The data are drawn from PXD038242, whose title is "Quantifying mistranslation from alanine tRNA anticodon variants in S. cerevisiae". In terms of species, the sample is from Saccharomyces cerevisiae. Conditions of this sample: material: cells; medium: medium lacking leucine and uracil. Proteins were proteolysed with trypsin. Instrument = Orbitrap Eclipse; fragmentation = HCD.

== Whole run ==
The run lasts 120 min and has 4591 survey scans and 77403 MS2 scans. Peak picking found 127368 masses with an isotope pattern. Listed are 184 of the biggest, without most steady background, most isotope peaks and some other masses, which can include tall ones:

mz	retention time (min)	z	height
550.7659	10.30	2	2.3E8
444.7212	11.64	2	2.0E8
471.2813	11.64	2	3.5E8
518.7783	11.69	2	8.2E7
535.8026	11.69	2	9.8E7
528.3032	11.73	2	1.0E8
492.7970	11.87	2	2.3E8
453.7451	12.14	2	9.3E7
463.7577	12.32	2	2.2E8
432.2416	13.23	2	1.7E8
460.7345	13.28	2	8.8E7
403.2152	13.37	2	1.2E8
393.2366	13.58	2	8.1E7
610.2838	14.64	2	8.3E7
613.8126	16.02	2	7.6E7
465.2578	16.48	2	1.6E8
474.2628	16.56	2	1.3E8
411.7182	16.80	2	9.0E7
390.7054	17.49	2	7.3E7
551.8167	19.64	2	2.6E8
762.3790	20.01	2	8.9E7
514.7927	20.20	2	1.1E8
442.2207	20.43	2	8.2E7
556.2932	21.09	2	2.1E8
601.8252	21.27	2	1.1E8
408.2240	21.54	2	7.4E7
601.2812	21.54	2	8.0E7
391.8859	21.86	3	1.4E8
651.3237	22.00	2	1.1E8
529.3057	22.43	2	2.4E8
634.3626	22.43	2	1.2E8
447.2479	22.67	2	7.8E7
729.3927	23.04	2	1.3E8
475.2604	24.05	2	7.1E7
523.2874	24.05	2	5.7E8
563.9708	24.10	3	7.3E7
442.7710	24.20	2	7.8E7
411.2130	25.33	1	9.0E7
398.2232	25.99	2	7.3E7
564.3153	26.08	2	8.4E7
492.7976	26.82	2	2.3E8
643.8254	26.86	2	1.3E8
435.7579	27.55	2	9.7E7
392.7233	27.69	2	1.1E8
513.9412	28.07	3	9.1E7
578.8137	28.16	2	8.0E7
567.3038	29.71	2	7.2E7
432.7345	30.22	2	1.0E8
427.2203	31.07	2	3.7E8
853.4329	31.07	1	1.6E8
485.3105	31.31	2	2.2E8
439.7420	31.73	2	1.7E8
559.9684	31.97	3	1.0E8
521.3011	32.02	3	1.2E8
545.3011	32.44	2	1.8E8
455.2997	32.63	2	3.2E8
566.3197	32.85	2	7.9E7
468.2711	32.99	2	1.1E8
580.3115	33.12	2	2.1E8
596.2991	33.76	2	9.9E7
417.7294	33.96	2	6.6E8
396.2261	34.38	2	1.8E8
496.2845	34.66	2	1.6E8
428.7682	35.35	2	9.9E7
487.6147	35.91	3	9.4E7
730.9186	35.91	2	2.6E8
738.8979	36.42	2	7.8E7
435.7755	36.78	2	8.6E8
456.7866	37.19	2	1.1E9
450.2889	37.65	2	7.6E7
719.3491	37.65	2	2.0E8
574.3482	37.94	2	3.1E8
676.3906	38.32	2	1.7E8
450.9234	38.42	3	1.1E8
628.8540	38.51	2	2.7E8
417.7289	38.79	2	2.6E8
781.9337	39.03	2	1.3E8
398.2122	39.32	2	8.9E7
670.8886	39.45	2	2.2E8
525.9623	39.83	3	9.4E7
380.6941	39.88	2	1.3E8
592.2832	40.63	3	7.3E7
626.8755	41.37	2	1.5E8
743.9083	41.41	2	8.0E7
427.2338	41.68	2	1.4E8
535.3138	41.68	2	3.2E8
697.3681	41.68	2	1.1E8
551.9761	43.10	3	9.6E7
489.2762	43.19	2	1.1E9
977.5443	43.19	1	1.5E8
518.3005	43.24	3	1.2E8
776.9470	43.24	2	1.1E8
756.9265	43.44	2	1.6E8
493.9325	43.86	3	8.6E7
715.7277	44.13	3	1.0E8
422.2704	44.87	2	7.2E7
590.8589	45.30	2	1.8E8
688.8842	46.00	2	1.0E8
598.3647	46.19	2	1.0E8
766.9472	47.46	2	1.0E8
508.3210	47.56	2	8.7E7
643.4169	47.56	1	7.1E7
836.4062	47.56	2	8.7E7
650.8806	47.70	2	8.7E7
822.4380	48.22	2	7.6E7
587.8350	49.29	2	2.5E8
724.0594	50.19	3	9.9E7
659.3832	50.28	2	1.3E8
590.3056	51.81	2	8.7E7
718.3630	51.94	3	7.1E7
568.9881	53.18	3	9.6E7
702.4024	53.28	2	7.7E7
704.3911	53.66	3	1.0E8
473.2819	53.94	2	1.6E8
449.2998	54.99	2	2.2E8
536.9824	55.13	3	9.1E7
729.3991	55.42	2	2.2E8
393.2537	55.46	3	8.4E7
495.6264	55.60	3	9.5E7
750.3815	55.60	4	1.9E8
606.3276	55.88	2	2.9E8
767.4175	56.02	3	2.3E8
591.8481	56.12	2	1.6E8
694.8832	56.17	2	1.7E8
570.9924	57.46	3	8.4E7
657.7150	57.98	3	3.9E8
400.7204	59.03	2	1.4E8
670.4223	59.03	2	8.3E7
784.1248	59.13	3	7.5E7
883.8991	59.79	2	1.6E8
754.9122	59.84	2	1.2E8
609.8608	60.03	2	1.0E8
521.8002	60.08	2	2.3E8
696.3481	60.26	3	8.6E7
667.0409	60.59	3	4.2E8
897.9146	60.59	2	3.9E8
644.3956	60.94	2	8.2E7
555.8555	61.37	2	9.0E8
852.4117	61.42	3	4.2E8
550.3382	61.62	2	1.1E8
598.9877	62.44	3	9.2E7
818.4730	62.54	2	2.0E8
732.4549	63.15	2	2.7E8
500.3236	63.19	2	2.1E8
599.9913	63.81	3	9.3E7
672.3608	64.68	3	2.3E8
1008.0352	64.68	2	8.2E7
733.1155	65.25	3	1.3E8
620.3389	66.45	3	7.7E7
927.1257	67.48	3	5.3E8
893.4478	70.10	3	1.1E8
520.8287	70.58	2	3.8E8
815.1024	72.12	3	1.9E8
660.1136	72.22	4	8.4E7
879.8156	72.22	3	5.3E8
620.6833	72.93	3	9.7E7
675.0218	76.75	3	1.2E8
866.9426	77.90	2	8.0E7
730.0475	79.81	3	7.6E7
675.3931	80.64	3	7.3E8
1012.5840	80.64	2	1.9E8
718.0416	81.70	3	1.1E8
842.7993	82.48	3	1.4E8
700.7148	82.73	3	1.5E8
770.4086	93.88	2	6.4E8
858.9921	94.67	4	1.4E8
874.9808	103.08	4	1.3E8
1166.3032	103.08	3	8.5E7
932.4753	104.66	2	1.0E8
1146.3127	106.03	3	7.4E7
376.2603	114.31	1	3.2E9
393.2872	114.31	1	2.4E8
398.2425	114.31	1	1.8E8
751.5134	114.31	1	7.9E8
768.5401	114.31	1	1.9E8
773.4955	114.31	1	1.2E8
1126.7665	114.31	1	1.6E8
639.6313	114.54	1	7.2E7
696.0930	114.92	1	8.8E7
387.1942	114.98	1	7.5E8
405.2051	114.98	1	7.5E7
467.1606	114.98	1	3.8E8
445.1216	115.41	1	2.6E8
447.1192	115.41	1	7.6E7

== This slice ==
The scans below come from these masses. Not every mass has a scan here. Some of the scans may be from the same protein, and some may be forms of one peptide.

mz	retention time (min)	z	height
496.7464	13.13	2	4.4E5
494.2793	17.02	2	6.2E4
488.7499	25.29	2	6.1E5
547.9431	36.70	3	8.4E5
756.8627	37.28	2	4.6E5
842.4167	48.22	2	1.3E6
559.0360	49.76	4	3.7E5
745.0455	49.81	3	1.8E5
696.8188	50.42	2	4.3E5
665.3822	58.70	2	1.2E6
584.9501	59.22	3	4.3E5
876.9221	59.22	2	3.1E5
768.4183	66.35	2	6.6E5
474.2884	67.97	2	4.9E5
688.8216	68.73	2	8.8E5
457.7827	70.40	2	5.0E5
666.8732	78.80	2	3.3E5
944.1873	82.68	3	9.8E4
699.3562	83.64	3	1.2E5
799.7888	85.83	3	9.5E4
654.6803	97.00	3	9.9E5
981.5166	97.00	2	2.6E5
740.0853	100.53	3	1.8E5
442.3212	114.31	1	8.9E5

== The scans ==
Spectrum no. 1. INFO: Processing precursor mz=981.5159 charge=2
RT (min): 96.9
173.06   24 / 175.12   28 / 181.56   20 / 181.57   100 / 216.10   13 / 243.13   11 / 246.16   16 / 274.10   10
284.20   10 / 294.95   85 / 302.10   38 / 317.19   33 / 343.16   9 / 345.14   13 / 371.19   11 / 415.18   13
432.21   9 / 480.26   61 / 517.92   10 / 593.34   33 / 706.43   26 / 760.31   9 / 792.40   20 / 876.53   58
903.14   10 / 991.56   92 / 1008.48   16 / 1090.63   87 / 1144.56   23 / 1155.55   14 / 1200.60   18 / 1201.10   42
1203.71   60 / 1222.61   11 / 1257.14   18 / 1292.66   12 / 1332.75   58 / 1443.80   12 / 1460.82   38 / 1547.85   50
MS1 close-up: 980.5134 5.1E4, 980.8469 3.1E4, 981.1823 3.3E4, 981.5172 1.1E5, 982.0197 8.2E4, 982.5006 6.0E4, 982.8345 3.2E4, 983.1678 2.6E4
Rank 1: GDELSQELVDK[Acetyl]LIYAAR
Estimated confidence: firm
Alternative assignments: n/a
Fragment annotation:
mz,ion
173.06,b2
175.12,y1
216.10,internal SQ
243.13,internal EL
246.16,y2
274.10,a3
284.20,internal K[Acetyl]L
302.10,b3
317.19,y3
345.14,internal SQE
371.19,internal QEL
415.18,b4
480.26,y4
593.34,y5
706.43,y6
876.53,y7
991.56,y8
1090.63,y9
1203.71,y10
1332.75,y11
1443.80,y12-NH3
1460.82,y12
1547.85,y13

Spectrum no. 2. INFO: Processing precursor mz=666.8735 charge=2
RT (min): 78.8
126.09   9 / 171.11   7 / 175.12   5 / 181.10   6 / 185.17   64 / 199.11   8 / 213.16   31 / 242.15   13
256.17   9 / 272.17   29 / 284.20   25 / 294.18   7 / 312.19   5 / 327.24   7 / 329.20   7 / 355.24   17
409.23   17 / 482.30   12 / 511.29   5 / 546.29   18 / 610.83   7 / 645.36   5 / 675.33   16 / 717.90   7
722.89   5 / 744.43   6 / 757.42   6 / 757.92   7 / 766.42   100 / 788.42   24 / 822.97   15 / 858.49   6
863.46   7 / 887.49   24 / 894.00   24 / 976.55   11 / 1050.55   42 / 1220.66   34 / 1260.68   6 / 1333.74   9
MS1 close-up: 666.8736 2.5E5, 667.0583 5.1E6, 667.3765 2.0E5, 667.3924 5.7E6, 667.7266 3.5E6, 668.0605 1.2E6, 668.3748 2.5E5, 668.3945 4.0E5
Rank 1: K[Acetyl]WIEAFEVIR
Estimated confidence: good
Alternative assignments: n/a
Fragment annotation:
mz,ion
126.09,imm. K(ac)-NH3
175.12,y1
329.20,a2
645.36,y5-H2O
863.46,y7
976.55,y8

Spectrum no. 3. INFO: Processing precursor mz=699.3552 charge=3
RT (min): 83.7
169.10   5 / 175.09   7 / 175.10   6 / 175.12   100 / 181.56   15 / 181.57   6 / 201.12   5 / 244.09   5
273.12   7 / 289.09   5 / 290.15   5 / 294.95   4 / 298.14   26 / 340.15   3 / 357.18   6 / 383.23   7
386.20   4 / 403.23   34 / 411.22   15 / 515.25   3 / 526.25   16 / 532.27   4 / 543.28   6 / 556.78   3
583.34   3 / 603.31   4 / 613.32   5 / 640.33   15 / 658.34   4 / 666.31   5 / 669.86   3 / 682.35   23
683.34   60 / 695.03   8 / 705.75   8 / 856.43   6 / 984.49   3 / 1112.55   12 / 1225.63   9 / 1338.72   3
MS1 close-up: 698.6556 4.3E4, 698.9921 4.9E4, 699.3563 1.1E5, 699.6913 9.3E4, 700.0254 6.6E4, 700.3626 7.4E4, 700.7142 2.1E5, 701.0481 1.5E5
Rank 1: [Acetyl]-MDINELIIGAQSADK[Acetyl]HTR
Estimated confidence: good
Alternative assignments: n/a
Fragment annotation:
mz,ion
175.12,y1
289.09,b2
357.18,internal INE
556.78,y10²⁺
583.34,y4
613.32,y11²⁺
669.86,y12²⁺
856.43,y7
984.49,y8
1225.63,y11
1338.72,y12

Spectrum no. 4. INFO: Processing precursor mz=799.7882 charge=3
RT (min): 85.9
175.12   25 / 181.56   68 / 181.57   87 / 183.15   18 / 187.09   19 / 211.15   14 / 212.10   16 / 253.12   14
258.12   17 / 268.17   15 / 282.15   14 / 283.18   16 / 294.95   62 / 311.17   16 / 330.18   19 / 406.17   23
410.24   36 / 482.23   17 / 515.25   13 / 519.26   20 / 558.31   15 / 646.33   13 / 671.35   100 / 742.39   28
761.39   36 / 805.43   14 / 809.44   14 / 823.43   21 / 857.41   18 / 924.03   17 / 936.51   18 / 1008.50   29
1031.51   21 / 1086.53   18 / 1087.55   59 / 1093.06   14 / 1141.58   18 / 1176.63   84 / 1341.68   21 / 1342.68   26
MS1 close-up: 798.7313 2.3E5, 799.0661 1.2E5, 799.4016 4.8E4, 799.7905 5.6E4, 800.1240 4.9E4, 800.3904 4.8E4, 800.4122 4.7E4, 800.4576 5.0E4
Rank 1: unidentified

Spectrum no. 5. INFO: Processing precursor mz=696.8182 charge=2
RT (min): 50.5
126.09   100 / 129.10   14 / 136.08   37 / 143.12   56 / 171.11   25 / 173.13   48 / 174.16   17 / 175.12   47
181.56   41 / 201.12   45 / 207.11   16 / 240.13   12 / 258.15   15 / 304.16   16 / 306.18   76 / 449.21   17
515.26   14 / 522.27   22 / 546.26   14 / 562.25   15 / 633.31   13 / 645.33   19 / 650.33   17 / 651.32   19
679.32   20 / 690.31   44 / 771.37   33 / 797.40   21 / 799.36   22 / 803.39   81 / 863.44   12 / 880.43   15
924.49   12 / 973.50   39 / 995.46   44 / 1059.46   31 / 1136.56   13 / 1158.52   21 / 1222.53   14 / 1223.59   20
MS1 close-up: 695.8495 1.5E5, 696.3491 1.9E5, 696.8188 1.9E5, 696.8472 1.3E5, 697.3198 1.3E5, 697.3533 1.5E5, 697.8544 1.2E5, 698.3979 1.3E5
Rank 1: K[Acetyl]YDM[Oxidation]FQAFER
Estimated confidence: good
Alternative assignments: [Acetyl]-KYDM[Oxidation]FQAFER - speculative
Localization is not certain.
Fragment annotation for the first candidate:
mz,ion
126.09,imm. K(ac)-NH3
136.08,imm. Y
143.12,a1
175.12,y1
304.16,y2
306.18,a2
449.21,b3
522.27,y4
650.33,y5
797.40,y6
880.43,y7-CH4SO
995.46,y8-CH4SO
1059.46,y8
1158.52,y9-CH4SO
1222.53,y9

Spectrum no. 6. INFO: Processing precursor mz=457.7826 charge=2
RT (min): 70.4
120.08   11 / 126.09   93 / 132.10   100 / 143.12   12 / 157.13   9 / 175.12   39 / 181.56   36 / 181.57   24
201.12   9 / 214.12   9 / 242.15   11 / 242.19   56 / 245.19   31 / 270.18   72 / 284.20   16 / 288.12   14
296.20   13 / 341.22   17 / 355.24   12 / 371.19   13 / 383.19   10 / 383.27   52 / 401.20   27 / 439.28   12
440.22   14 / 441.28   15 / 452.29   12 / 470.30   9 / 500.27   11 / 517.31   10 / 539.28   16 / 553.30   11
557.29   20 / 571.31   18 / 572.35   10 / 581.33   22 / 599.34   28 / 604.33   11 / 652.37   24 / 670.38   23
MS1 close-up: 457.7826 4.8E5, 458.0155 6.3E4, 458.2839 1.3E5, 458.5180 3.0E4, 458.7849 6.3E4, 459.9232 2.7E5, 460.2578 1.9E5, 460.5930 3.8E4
Rank 1: K[Acetyl]VLSEALL
Estimated confidence: firm
Alternative assignments: n/a
Fragment annotation:
mz,ion
126.09,imm. K(ac)-NH3
132.10,y1
143.12,a1
201.12,internal LS
242.19,a2
245.19,y2
270.18,b2
288.12,internal SEA
383.27,b3
401.20,internal LSEA
452.29,b4-H2O
470.30,b4
581.33,b5-H2O
599.34,b5
652.37,b6-H2O
670.38,b6

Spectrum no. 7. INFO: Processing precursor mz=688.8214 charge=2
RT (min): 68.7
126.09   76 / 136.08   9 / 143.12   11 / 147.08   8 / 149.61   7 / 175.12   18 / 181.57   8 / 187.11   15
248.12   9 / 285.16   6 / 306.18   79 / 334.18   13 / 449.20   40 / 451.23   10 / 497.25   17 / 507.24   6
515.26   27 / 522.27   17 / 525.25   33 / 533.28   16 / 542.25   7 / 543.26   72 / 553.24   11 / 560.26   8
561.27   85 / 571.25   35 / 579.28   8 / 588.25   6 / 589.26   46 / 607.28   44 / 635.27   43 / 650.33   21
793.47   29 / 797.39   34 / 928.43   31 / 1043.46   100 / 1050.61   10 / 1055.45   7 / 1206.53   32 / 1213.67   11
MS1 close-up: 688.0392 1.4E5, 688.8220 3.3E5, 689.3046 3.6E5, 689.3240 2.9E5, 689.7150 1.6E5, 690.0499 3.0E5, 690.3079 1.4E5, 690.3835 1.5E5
Compared with scan 5, the neutral mass is about 15.99 Da lighter. Recurring here: that scan's b3, y1, y4, y5 and y6. Shifted by that mass: that scan's y8 to 1043.46, y9 to 1206.53.
Rank 1: K[Acetyl]YDMFQAFER
Estimated confidence: firm
Alternative assignments: n/a
Fragment annotation:
mz,ion
126.09,imm. K(ac)-NH3
136.08,imm. Y
143.12,a1
175.12,y1
306.18,a2
334.18,b2
449.20,b3
451.23,y3
522.27,y4
650.33,y5
797.39,y6
928.43,y7
1043.46,y8
1206.53,y9

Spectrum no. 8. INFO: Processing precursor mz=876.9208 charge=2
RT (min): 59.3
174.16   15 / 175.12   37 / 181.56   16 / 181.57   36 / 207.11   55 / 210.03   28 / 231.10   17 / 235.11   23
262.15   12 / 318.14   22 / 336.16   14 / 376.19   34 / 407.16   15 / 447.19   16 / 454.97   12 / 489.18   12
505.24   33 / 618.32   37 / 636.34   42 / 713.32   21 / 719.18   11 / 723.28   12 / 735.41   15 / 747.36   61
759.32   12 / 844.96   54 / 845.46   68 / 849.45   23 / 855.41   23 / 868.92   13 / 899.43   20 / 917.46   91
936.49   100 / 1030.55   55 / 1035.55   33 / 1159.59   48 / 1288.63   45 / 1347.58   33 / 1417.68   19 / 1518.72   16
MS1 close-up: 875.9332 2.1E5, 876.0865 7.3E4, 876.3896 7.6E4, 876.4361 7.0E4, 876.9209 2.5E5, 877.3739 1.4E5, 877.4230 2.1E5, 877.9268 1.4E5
Rank 1: SFTEEEIK[Acetyl]ELENSR
Estimated confidence: firm
Alternative assignments: n/a
Fragment annotation:
mz,ion
175.12,y1
207.11,a2
231.10,internal TE
235.11,b2
262.15,y2
318.14,b3-H2O
336.16,b3
376.19,y3
447.19,b4-H2O
489.18,internal TEEE
505.24,y4
618.32,y5
723.28,b6
747.36,y6
917.46,y7
1030.55,y8
1159.59,y9
1288.63,y10
1417.68,y11
1518.72,y12

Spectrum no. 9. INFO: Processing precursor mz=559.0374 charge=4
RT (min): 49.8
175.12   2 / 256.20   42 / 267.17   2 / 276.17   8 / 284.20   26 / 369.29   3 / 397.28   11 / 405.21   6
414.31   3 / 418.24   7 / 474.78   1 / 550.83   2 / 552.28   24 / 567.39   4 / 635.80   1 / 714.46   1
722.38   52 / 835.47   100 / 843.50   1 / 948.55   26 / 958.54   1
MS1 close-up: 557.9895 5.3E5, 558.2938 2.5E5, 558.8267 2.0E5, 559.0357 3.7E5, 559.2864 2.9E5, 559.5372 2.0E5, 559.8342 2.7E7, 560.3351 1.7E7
Rank 1: LHIDAVNTVWSHANK[Acetyl]DNTR
Estimated confidence: tentative
Alternative assignments: n/a
Fragment annotation:
mz,ion
175.12,y1
276.17,y2
635.80,y10²⁺

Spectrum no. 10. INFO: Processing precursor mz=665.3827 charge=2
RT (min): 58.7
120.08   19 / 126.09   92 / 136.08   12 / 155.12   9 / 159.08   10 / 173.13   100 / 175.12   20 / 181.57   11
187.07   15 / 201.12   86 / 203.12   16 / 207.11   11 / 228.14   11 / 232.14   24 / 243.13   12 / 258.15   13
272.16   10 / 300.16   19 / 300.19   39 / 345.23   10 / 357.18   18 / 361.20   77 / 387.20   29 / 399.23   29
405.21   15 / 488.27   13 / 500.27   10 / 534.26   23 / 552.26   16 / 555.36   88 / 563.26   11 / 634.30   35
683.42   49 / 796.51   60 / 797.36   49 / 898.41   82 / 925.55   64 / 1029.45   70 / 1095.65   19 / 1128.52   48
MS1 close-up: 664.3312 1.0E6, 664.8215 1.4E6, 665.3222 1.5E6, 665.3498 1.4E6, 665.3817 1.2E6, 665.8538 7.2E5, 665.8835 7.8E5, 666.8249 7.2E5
Rank 1: FSK[Acetyl]EIQPLIGR
Estimated confidence: firm
Alternative assignments: n/a
Fragment annotation:
mz,ion
120.08,imm. F
126.09,imm. K(ac)-NH3
175.12,y1
207.11,a2
232.14,y2
345.23,y3
387.20,b3-H2O
405.21,b3
500.27,internal SK[Acetyl]EI
534.26,b4
555.36,y5
683.42,y6
796.51,y7
925.55,y8
1095.65,y9

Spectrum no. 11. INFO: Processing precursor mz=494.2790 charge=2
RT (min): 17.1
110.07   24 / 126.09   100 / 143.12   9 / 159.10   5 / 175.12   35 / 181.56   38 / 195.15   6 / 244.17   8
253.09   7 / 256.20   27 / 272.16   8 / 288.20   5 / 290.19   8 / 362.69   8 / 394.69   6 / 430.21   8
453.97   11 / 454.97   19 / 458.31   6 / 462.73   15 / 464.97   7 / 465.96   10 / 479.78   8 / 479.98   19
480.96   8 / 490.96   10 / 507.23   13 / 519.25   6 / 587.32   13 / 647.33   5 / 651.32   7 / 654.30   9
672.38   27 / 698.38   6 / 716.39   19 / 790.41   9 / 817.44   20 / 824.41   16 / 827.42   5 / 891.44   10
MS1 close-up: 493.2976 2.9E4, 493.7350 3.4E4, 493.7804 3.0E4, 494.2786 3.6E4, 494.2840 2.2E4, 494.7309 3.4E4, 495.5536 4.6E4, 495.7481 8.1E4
Rank 1: K[Acetyl]TEEK[Acetyl]IR
Estimated confidence: tentative
Alternative assignments: K[Acetyl]TEEK[Acetyl]LR - tentative
These differ only by I and L, which have the same mass.
Fragment annotation for the first candidate:
mz,ion
126.09,imm. K(ac)-NH3
143.12,a1
175.12,y1
244.17,a2
272.16,b2
288.20,y2
458.31,y3
698.38,y5-H2O
716.39,y5
817.44,y6

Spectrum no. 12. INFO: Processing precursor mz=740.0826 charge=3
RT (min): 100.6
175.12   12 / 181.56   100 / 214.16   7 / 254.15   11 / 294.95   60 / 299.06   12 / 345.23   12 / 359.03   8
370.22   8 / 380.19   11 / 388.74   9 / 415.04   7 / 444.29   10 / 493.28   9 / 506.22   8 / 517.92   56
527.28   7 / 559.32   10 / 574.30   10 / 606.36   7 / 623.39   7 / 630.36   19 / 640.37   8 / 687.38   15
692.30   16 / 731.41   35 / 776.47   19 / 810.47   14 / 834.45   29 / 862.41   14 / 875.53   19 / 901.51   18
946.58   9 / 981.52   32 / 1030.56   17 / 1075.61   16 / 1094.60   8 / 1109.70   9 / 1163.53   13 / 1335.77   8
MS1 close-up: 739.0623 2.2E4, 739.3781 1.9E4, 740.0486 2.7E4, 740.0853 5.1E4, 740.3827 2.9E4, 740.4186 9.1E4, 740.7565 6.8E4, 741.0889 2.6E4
Rank 1: IK[Acetyl]ENIVALSNLFFLNDK[Acetyl]R
Estimated confidence: fair
Alternative assignments: n/a
Fragment annotation:
mz,ion
175.12,y1
345.23,y2
370.22,b6²⁺
527.28,b4
574.30,y4
640.37,b5
687.38,y5
731.41,y12-H2O²⁺
810.47,b7
834.45,y6
981.52,y7
1094.60,y8

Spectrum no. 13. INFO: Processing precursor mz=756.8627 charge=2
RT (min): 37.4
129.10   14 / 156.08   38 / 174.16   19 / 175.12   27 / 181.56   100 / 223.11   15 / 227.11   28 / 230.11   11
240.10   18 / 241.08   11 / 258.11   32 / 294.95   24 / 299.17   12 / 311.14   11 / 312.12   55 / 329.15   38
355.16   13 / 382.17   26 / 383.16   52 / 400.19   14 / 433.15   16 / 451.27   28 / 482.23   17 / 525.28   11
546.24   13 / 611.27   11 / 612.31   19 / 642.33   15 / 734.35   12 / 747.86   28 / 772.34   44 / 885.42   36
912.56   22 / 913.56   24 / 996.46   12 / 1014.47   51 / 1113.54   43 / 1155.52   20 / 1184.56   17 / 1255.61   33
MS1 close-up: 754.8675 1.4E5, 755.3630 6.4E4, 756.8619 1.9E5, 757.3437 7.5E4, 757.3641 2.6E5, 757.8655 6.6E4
Rank 1: QEAAVEIC[Carbamidomethyl]SGQIAH
Estimated confidence: firm
Alternative assignments: n/a
Fragment annotation:
mz,ion
156.08,y1
227.11,y2
230.11,a2
240.10,b2-H2O
241.08,b2-NH3
258.11,b2
299.17,internal GQI
311.14,b3-H2O
312.12,b3-NH3
329.15,b3
382.17,b4-H2O
383.16,b4-NH3
400.19,b4
433.15,internal C[Carbamidomethyl]SGQ
482.23,b5-NH3
525.28,y5
611.27,b6-NH3
612.31,y6
747.86,parent-H2O²⁺
772.34,y7
885.42,y8
996.46,y9-H2O
1014.47,y9
1113.54,y10
1155.52,b11-H2O
1184.56,y11
1255.61,y12

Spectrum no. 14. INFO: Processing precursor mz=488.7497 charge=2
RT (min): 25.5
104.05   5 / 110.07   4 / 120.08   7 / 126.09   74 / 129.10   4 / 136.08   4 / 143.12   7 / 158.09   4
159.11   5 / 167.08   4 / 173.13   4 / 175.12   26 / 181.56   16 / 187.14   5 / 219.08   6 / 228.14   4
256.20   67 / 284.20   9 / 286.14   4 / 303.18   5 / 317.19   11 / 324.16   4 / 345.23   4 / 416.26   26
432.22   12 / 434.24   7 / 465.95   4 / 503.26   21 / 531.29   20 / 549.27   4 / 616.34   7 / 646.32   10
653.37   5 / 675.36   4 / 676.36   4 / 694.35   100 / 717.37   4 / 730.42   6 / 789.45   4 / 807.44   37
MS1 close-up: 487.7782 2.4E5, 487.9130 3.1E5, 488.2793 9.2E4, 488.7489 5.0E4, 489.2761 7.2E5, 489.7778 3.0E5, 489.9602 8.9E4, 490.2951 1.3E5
Rank 1: DMSAK[Acetyl]VAGR
Estimated confidence: good
Alternative assignments: n/a
Fragment annotation:
mz,ion
104.05,imm. M
126.09,imm. K(ac)-NH3
143.12,imm. K(ac)
158.09,y1-NH3
175.12,y1
219.08,a2
303.18,y3
730.42,y7

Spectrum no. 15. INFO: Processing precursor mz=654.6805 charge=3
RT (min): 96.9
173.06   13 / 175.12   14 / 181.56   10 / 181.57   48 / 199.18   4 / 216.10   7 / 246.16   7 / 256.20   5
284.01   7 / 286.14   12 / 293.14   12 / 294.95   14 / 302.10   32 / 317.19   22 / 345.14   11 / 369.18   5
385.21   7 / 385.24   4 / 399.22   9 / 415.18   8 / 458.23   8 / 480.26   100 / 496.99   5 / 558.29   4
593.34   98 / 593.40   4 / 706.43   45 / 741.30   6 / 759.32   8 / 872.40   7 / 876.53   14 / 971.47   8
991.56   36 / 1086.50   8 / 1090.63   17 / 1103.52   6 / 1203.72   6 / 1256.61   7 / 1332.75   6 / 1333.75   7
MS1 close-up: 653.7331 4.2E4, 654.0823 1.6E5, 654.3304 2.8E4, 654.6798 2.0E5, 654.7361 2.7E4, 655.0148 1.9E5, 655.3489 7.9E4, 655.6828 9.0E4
The same neutral mass as scan 1, in a different charge state and at about the same time. Recurring here: scan 1's y4, y5, y6, y7, y8, y9, y10 and y11.
Rank 1: GDELSQELVDK[Acetyl]LIYAAR
Estimated confidence: firm
Alternative assignments: n/a
Fragment annotation:
mz,ion
173.06,b2
175.12,y1
216.10,internal SQ
246.16,y2
286.14,internal DK[Acetyl]
302.10,b3
317.19,y3
345.14,internal SQE
385.21,internal VDK[Acetyl]
399.22,internal DK[Acetyl]L
415.18,b4
458.23,internal ELSQ
480.26,y4
593.34,y5
706.43,y6
741.30,b7-H2O
759.32,b7
872.40,b8
876.53,y7
971.47,b9
991.56,y8
1086.50,b10
1090.63,y9
1203.72,y10
1256.61,b11
1332.75,y11
1333.75,y11 iso1

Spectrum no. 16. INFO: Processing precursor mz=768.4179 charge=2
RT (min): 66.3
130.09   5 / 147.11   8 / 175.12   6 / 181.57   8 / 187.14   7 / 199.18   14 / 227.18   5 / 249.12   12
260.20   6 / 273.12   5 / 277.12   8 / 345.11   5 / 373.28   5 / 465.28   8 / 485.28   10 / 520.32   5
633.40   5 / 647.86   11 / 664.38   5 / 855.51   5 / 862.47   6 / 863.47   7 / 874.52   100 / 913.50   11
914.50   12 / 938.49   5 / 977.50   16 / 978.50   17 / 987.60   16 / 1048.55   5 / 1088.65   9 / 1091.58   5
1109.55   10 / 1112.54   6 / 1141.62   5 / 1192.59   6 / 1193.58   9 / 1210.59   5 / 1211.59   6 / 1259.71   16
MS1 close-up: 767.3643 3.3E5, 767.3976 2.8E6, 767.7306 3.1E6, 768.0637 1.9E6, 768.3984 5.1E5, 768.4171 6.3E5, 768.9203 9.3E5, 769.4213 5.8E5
Rank 1: FEGNTLPIQVVYR
Estimated confidence: firm
Alternative assignments: n/a
Fragment annotation:
mz,ion
175.12,y1
249.12,a2
273.12,internal GNT
277.12,b2
664.38,y5
874.52,y7
987.60,y8
1088.65,y9
1259.71,y11

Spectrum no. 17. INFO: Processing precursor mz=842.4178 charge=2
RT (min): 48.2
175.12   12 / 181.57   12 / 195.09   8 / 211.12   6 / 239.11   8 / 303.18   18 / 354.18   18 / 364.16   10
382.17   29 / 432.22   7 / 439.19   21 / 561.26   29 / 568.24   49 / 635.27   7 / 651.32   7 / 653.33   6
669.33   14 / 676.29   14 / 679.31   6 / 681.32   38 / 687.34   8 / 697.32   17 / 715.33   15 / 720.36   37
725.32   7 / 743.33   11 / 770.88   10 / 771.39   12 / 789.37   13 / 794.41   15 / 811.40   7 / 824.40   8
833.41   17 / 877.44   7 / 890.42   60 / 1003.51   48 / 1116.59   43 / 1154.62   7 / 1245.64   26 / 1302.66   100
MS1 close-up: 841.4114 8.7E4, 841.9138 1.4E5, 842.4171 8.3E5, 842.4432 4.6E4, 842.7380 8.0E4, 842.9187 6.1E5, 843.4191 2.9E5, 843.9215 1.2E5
Rank 1: [Acetyl]-TTHGELITLDEEQR
Estimated confidence: good
Alternative assignments: n/a
Fragment annotation:
mz,ion
175.12,y1
195.09,internal HG
211.12,internal TH-CO
239.11,internal TH
303.18,y2
354.18,a3
364.16,b3-H2O
382.17,b3
432.22,y3
439.19,b4
561.26,y4
568.24,b5
653.33,a6
676.29,y5
681.32,b6
720.36,y12²⁺
770.88,y13²⁺
771.39,y13²⁺ iso1
789.37,y6
794.41,b7
833.41,parent-H2O²⁺
877.44,b8-H2O
890.42,y7
1003.51,y8
1116.59,y9
1245.64,y10
1302.66,y11

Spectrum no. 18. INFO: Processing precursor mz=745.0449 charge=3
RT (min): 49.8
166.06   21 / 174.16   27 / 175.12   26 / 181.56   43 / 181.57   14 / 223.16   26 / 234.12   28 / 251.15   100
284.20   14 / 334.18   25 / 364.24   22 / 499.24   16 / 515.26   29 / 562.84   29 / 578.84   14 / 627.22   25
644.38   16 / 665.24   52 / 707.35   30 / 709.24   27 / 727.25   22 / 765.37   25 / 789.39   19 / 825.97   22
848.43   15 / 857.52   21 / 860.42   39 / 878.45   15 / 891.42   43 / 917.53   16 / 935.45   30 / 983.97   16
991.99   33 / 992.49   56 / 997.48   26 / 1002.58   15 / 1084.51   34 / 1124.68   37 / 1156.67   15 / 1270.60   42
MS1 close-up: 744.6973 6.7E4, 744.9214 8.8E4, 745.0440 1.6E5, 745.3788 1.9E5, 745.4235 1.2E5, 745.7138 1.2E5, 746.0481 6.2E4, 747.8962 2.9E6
Rank 1: LHIDAVNTVWSHANK[Acetyl]DNTR
Estimated confidence: good
Alternative assignments: n/a
Fragment annotation:
mz,ion
175.12,y1
223.16,a2
251.15,b2
364.24,b3
499.24,y8²⁺
707.35,y18³⁺
789.39,y6
860.42,y7
935.45,y16²⁺
991.99,y17²⁺
992.49,y17²⁺ iso1
997.48,y8
1084.51,y9
1270.60,y10

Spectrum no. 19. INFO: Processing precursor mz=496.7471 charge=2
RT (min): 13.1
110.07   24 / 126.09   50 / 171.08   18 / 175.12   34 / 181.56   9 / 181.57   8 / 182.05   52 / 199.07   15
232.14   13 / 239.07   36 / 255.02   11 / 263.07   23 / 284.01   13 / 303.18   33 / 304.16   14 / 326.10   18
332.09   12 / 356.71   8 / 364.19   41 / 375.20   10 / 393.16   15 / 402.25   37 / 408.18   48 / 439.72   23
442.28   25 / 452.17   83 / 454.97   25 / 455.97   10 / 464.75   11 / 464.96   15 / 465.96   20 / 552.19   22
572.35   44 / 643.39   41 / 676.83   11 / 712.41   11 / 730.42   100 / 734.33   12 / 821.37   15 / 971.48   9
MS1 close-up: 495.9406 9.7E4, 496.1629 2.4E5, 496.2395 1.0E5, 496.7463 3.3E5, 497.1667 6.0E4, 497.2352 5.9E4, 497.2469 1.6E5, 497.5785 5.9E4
Against scan 14, the neutral mass is about 15.99 Da heavier. Shared peaks include scan 14's y1, y3 and y7.
Rank 1: DM[Oxidation]SAK[Acetyl]VAGR
Estimated confidence: firm
Alternative assignments: n/a
Fragment annotation:
mz,ion
126.09,imm. K(ac)-NH3
175.12,y1
199.07,b2-CH4SO
232.14,y2
263.07,b2
303.18,y3
332.09,b3-H2O
356.71,y7-H2O²⁺
402.25,y4
464.75,parent-CH4SO²⁺
572.35,y5
643.39,y6
712.41,y7-H2O
730.42,y7

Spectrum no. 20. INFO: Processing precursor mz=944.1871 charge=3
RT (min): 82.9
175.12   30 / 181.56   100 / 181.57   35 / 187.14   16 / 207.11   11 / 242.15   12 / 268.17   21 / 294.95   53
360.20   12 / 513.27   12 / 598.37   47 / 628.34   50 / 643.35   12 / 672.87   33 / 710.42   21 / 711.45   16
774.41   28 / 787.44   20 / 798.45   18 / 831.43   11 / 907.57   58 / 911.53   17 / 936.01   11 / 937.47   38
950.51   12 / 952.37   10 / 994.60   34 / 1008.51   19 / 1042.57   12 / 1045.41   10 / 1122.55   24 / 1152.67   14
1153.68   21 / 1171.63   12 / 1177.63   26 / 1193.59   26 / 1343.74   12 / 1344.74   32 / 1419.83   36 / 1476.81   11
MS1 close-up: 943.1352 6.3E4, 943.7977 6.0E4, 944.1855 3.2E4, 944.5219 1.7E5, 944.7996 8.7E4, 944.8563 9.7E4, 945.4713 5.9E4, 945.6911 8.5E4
Rank 1: SFYTASPLLSSGSIPK[Acetyl]SASPVLPGVK[Acetyl]R
Estimated confidence: tentative
Alternative assignments: n/a
Fragment annotation:
mz,ion
175.12,y1
207.11,a2
268.17,internal LPG
513.27,internal PK[Acetyl]SAS
598.37,y5
710.42,y13²⁺
711.45,y6
831.43,b16-NH3²⁺
907.57,y8
994.60,y9
1152.67,y11
1193.59,b12-H2O
1419.83,y13

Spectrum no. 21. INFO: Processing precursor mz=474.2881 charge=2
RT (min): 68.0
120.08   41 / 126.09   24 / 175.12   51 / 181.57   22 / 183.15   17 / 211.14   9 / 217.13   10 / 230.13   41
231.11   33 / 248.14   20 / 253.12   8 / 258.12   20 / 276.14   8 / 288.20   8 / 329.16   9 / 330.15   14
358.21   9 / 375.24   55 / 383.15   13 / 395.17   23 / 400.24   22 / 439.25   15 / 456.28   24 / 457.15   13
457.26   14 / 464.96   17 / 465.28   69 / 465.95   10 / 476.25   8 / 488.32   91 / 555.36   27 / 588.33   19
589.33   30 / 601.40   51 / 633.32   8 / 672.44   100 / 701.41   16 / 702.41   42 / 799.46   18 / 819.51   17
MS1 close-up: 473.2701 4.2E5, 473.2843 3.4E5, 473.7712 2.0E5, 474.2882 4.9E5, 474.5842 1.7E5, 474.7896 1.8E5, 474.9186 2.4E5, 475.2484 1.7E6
Rank 1: QFALLSLR
Estimated confidence: firm
Alternative assignments: n/a
Fragment annotation:
mz,ion
120.08,imm. F
175.12,y1
248.14,a2
258.12,b2-H2O
276.14,b2
288.20,y2
329.16,b3-H2O
330.15,b3-NH3
358.21,y3-NH3
375.24,y3
465.28,parent-H2O²⁺
488.32,y4
601.40,y5
672.44,y6
819.51,y7

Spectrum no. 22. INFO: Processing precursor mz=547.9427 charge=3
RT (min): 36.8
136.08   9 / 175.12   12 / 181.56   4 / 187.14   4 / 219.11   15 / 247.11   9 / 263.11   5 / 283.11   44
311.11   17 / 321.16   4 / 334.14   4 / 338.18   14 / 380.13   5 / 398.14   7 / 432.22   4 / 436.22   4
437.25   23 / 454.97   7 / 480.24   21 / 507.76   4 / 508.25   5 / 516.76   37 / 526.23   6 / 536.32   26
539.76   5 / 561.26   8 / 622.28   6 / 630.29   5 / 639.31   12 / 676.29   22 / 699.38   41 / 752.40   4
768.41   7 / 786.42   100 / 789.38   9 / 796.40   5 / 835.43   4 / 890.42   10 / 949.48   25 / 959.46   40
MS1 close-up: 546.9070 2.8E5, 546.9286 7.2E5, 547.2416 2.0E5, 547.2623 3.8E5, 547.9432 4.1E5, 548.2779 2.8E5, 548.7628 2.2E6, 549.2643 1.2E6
Against scan 17, the neutral mass is about 42.01 Da lighter. The peaks in common include that scan's y1, y3, y4, y5, y6 and y7. Moved by the same mass: scan 17's b5 to 526.23, b6 to 639.31, b7 to 752.40.
Rank 1: TTHGELITLDEEQR
Estimated confidence: firm
Alternative assignments: n/a
Fragment annotation:
mz,ion
175.12,y1
432.22,y3
526.23,b5
561.26,y4
639.31,b6
676.29,y5
752.40,b7
789.38,y6
835.43,b8-H2O
890.42,y7
Another precursor seems to contribute: M[Oxidation]YSYVVYR, charge 2, m/z 548.76; its peaks: b2 311.11, y2 338.18, b3 398.14, y3 437.25, y4 536.32, y5 699.38, y6 786.42, y7 949.48

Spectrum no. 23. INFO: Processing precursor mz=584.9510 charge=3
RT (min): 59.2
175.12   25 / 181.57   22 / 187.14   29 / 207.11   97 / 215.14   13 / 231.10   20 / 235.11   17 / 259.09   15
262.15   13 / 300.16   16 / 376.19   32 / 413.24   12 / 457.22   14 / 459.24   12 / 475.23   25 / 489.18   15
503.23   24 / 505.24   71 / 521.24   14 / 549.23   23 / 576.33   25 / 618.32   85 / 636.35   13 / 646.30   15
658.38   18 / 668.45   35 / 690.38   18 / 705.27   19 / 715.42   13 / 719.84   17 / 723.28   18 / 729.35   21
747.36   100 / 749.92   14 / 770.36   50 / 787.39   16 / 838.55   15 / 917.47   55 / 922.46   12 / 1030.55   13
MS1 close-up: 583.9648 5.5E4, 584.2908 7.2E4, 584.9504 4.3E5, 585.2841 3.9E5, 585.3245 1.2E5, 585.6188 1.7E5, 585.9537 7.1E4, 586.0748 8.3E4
The same neutral mass as scan 8, in a different charge state and at about the same time. Shared peaks include scan 8's y1, y2, y3, y4, y5, y6, y7 and y8.
Rank 1: SFTEEEIK[Acetyl]ELENSR
Estimated confidence: firm
Alternative assignments: n/a
Fragment annotation:
mz,ion
175.12,y1
207.11,a2
231.10,internal TE
235.11,b2
259.09,internal EE
262.15,y2
300.16,internal K[Acetyl]E
376.19,y3
413.24,internal EIK[Acetyl]
459.24,y7²⁺
489.18,internal TEEE
505.24,y4
618.32,y5
705.27,b6-H2O
723.28,b6
729.35,y6-H2O
747.36,y6
917.47,y7
1030.55,y8

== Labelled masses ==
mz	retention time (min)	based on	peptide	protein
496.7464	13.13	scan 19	DM[Oxidation]SAK[Acetyl]VAGR	MNN1
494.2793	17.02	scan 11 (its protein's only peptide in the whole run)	K[Acetyl]TEEK[Acetyl]IR (I or L uncertain)	TFB3 (or a close relative) (rests on one peptide)
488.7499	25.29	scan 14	DMSAK[Acetyl]VAGR	MNN1
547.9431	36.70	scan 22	TTHGELITLDEEQR	MNN1
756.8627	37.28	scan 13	QEAAVEIC[Carbamidomethyl]SGQIAH	MNN1
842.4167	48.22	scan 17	[Acetyl]-TTHGELITLDEEQR	MNN1
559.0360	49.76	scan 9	LHIDAVNTVWSHANK[Acetyl]DNTR (uncertain)	MNN1, if the peptide is right
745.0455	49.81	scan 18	LHIDAVNTVWSHANK[Acetyl]DNTR	MNN1
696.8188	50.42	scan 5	K[Acetyl]YDM[Oxidation]FQAFER (site uncertain)	MNN1
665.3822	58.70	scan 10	FSK[Acetyl]EIQPLIGR	KAP114
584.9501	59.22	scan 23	SFTEEEIK[Acetyl]ELENSR	MNN1
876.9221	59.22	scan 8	SFTEEEIK[Acetyl]ELENSR	MNN1
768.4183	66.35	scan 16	FEGNTLPIQVVYR	MNN1
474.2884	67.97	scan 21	QFALLSLR	KAP114
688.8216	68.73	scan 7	K[Acetyl]YDMFQAFER	MNN1
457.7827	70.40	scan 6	K[Acetyl]VLSEALL	KAP114
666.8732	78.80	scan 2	K[Acetyl]WIEAFEVIR	KAP114
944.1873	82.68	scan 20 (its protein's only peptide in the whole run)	SFYTASPLLSSGSIPK[Acetyl]SASPVLPGVK[Acetyl]R (only a guess)	SHE3, if the peptide is right (rests on one peptide)
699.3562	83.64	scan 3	[Acetyl]-MDINELIIGAQSADK[Acetyl]HTR	KAP114
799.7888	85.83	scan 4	unknown	-
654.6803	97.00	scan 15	GDELSQELVDK[Acetyl]LIYAAR	MNN1
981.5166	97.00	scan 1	GDELSQELVDK[Acetyl]LIYAAR	MNN1
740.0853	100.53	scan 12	IK[Acetyl]ENIVALSNLFFLNDK[Acetyl]R (uncertain)	KAP114, if the peptide is right
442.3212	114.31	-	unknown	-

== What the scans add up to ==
- Scans 1, 5, 7, 8, 13, 14, 15, 16, 17, 18, 19, 22 and 23: 8 peptides of Alpha-1,3-mannosyltransferase MNN1 (MNN1, P39106). These scans cover residues 176-185, 310-318, 341-370, 598-611 and 712-758 of its 762 residues. Scan 9 may belong here too.
- Scans 2, 3, 6, 10 and 21: 5 peptides of Importin subunit beta-5 (KAP114, P53067). These scans cover residues 1-18, 55-62, 745-755, 812-821 and 997-1004 of its 1004 residues. Scan 12 may belong here too.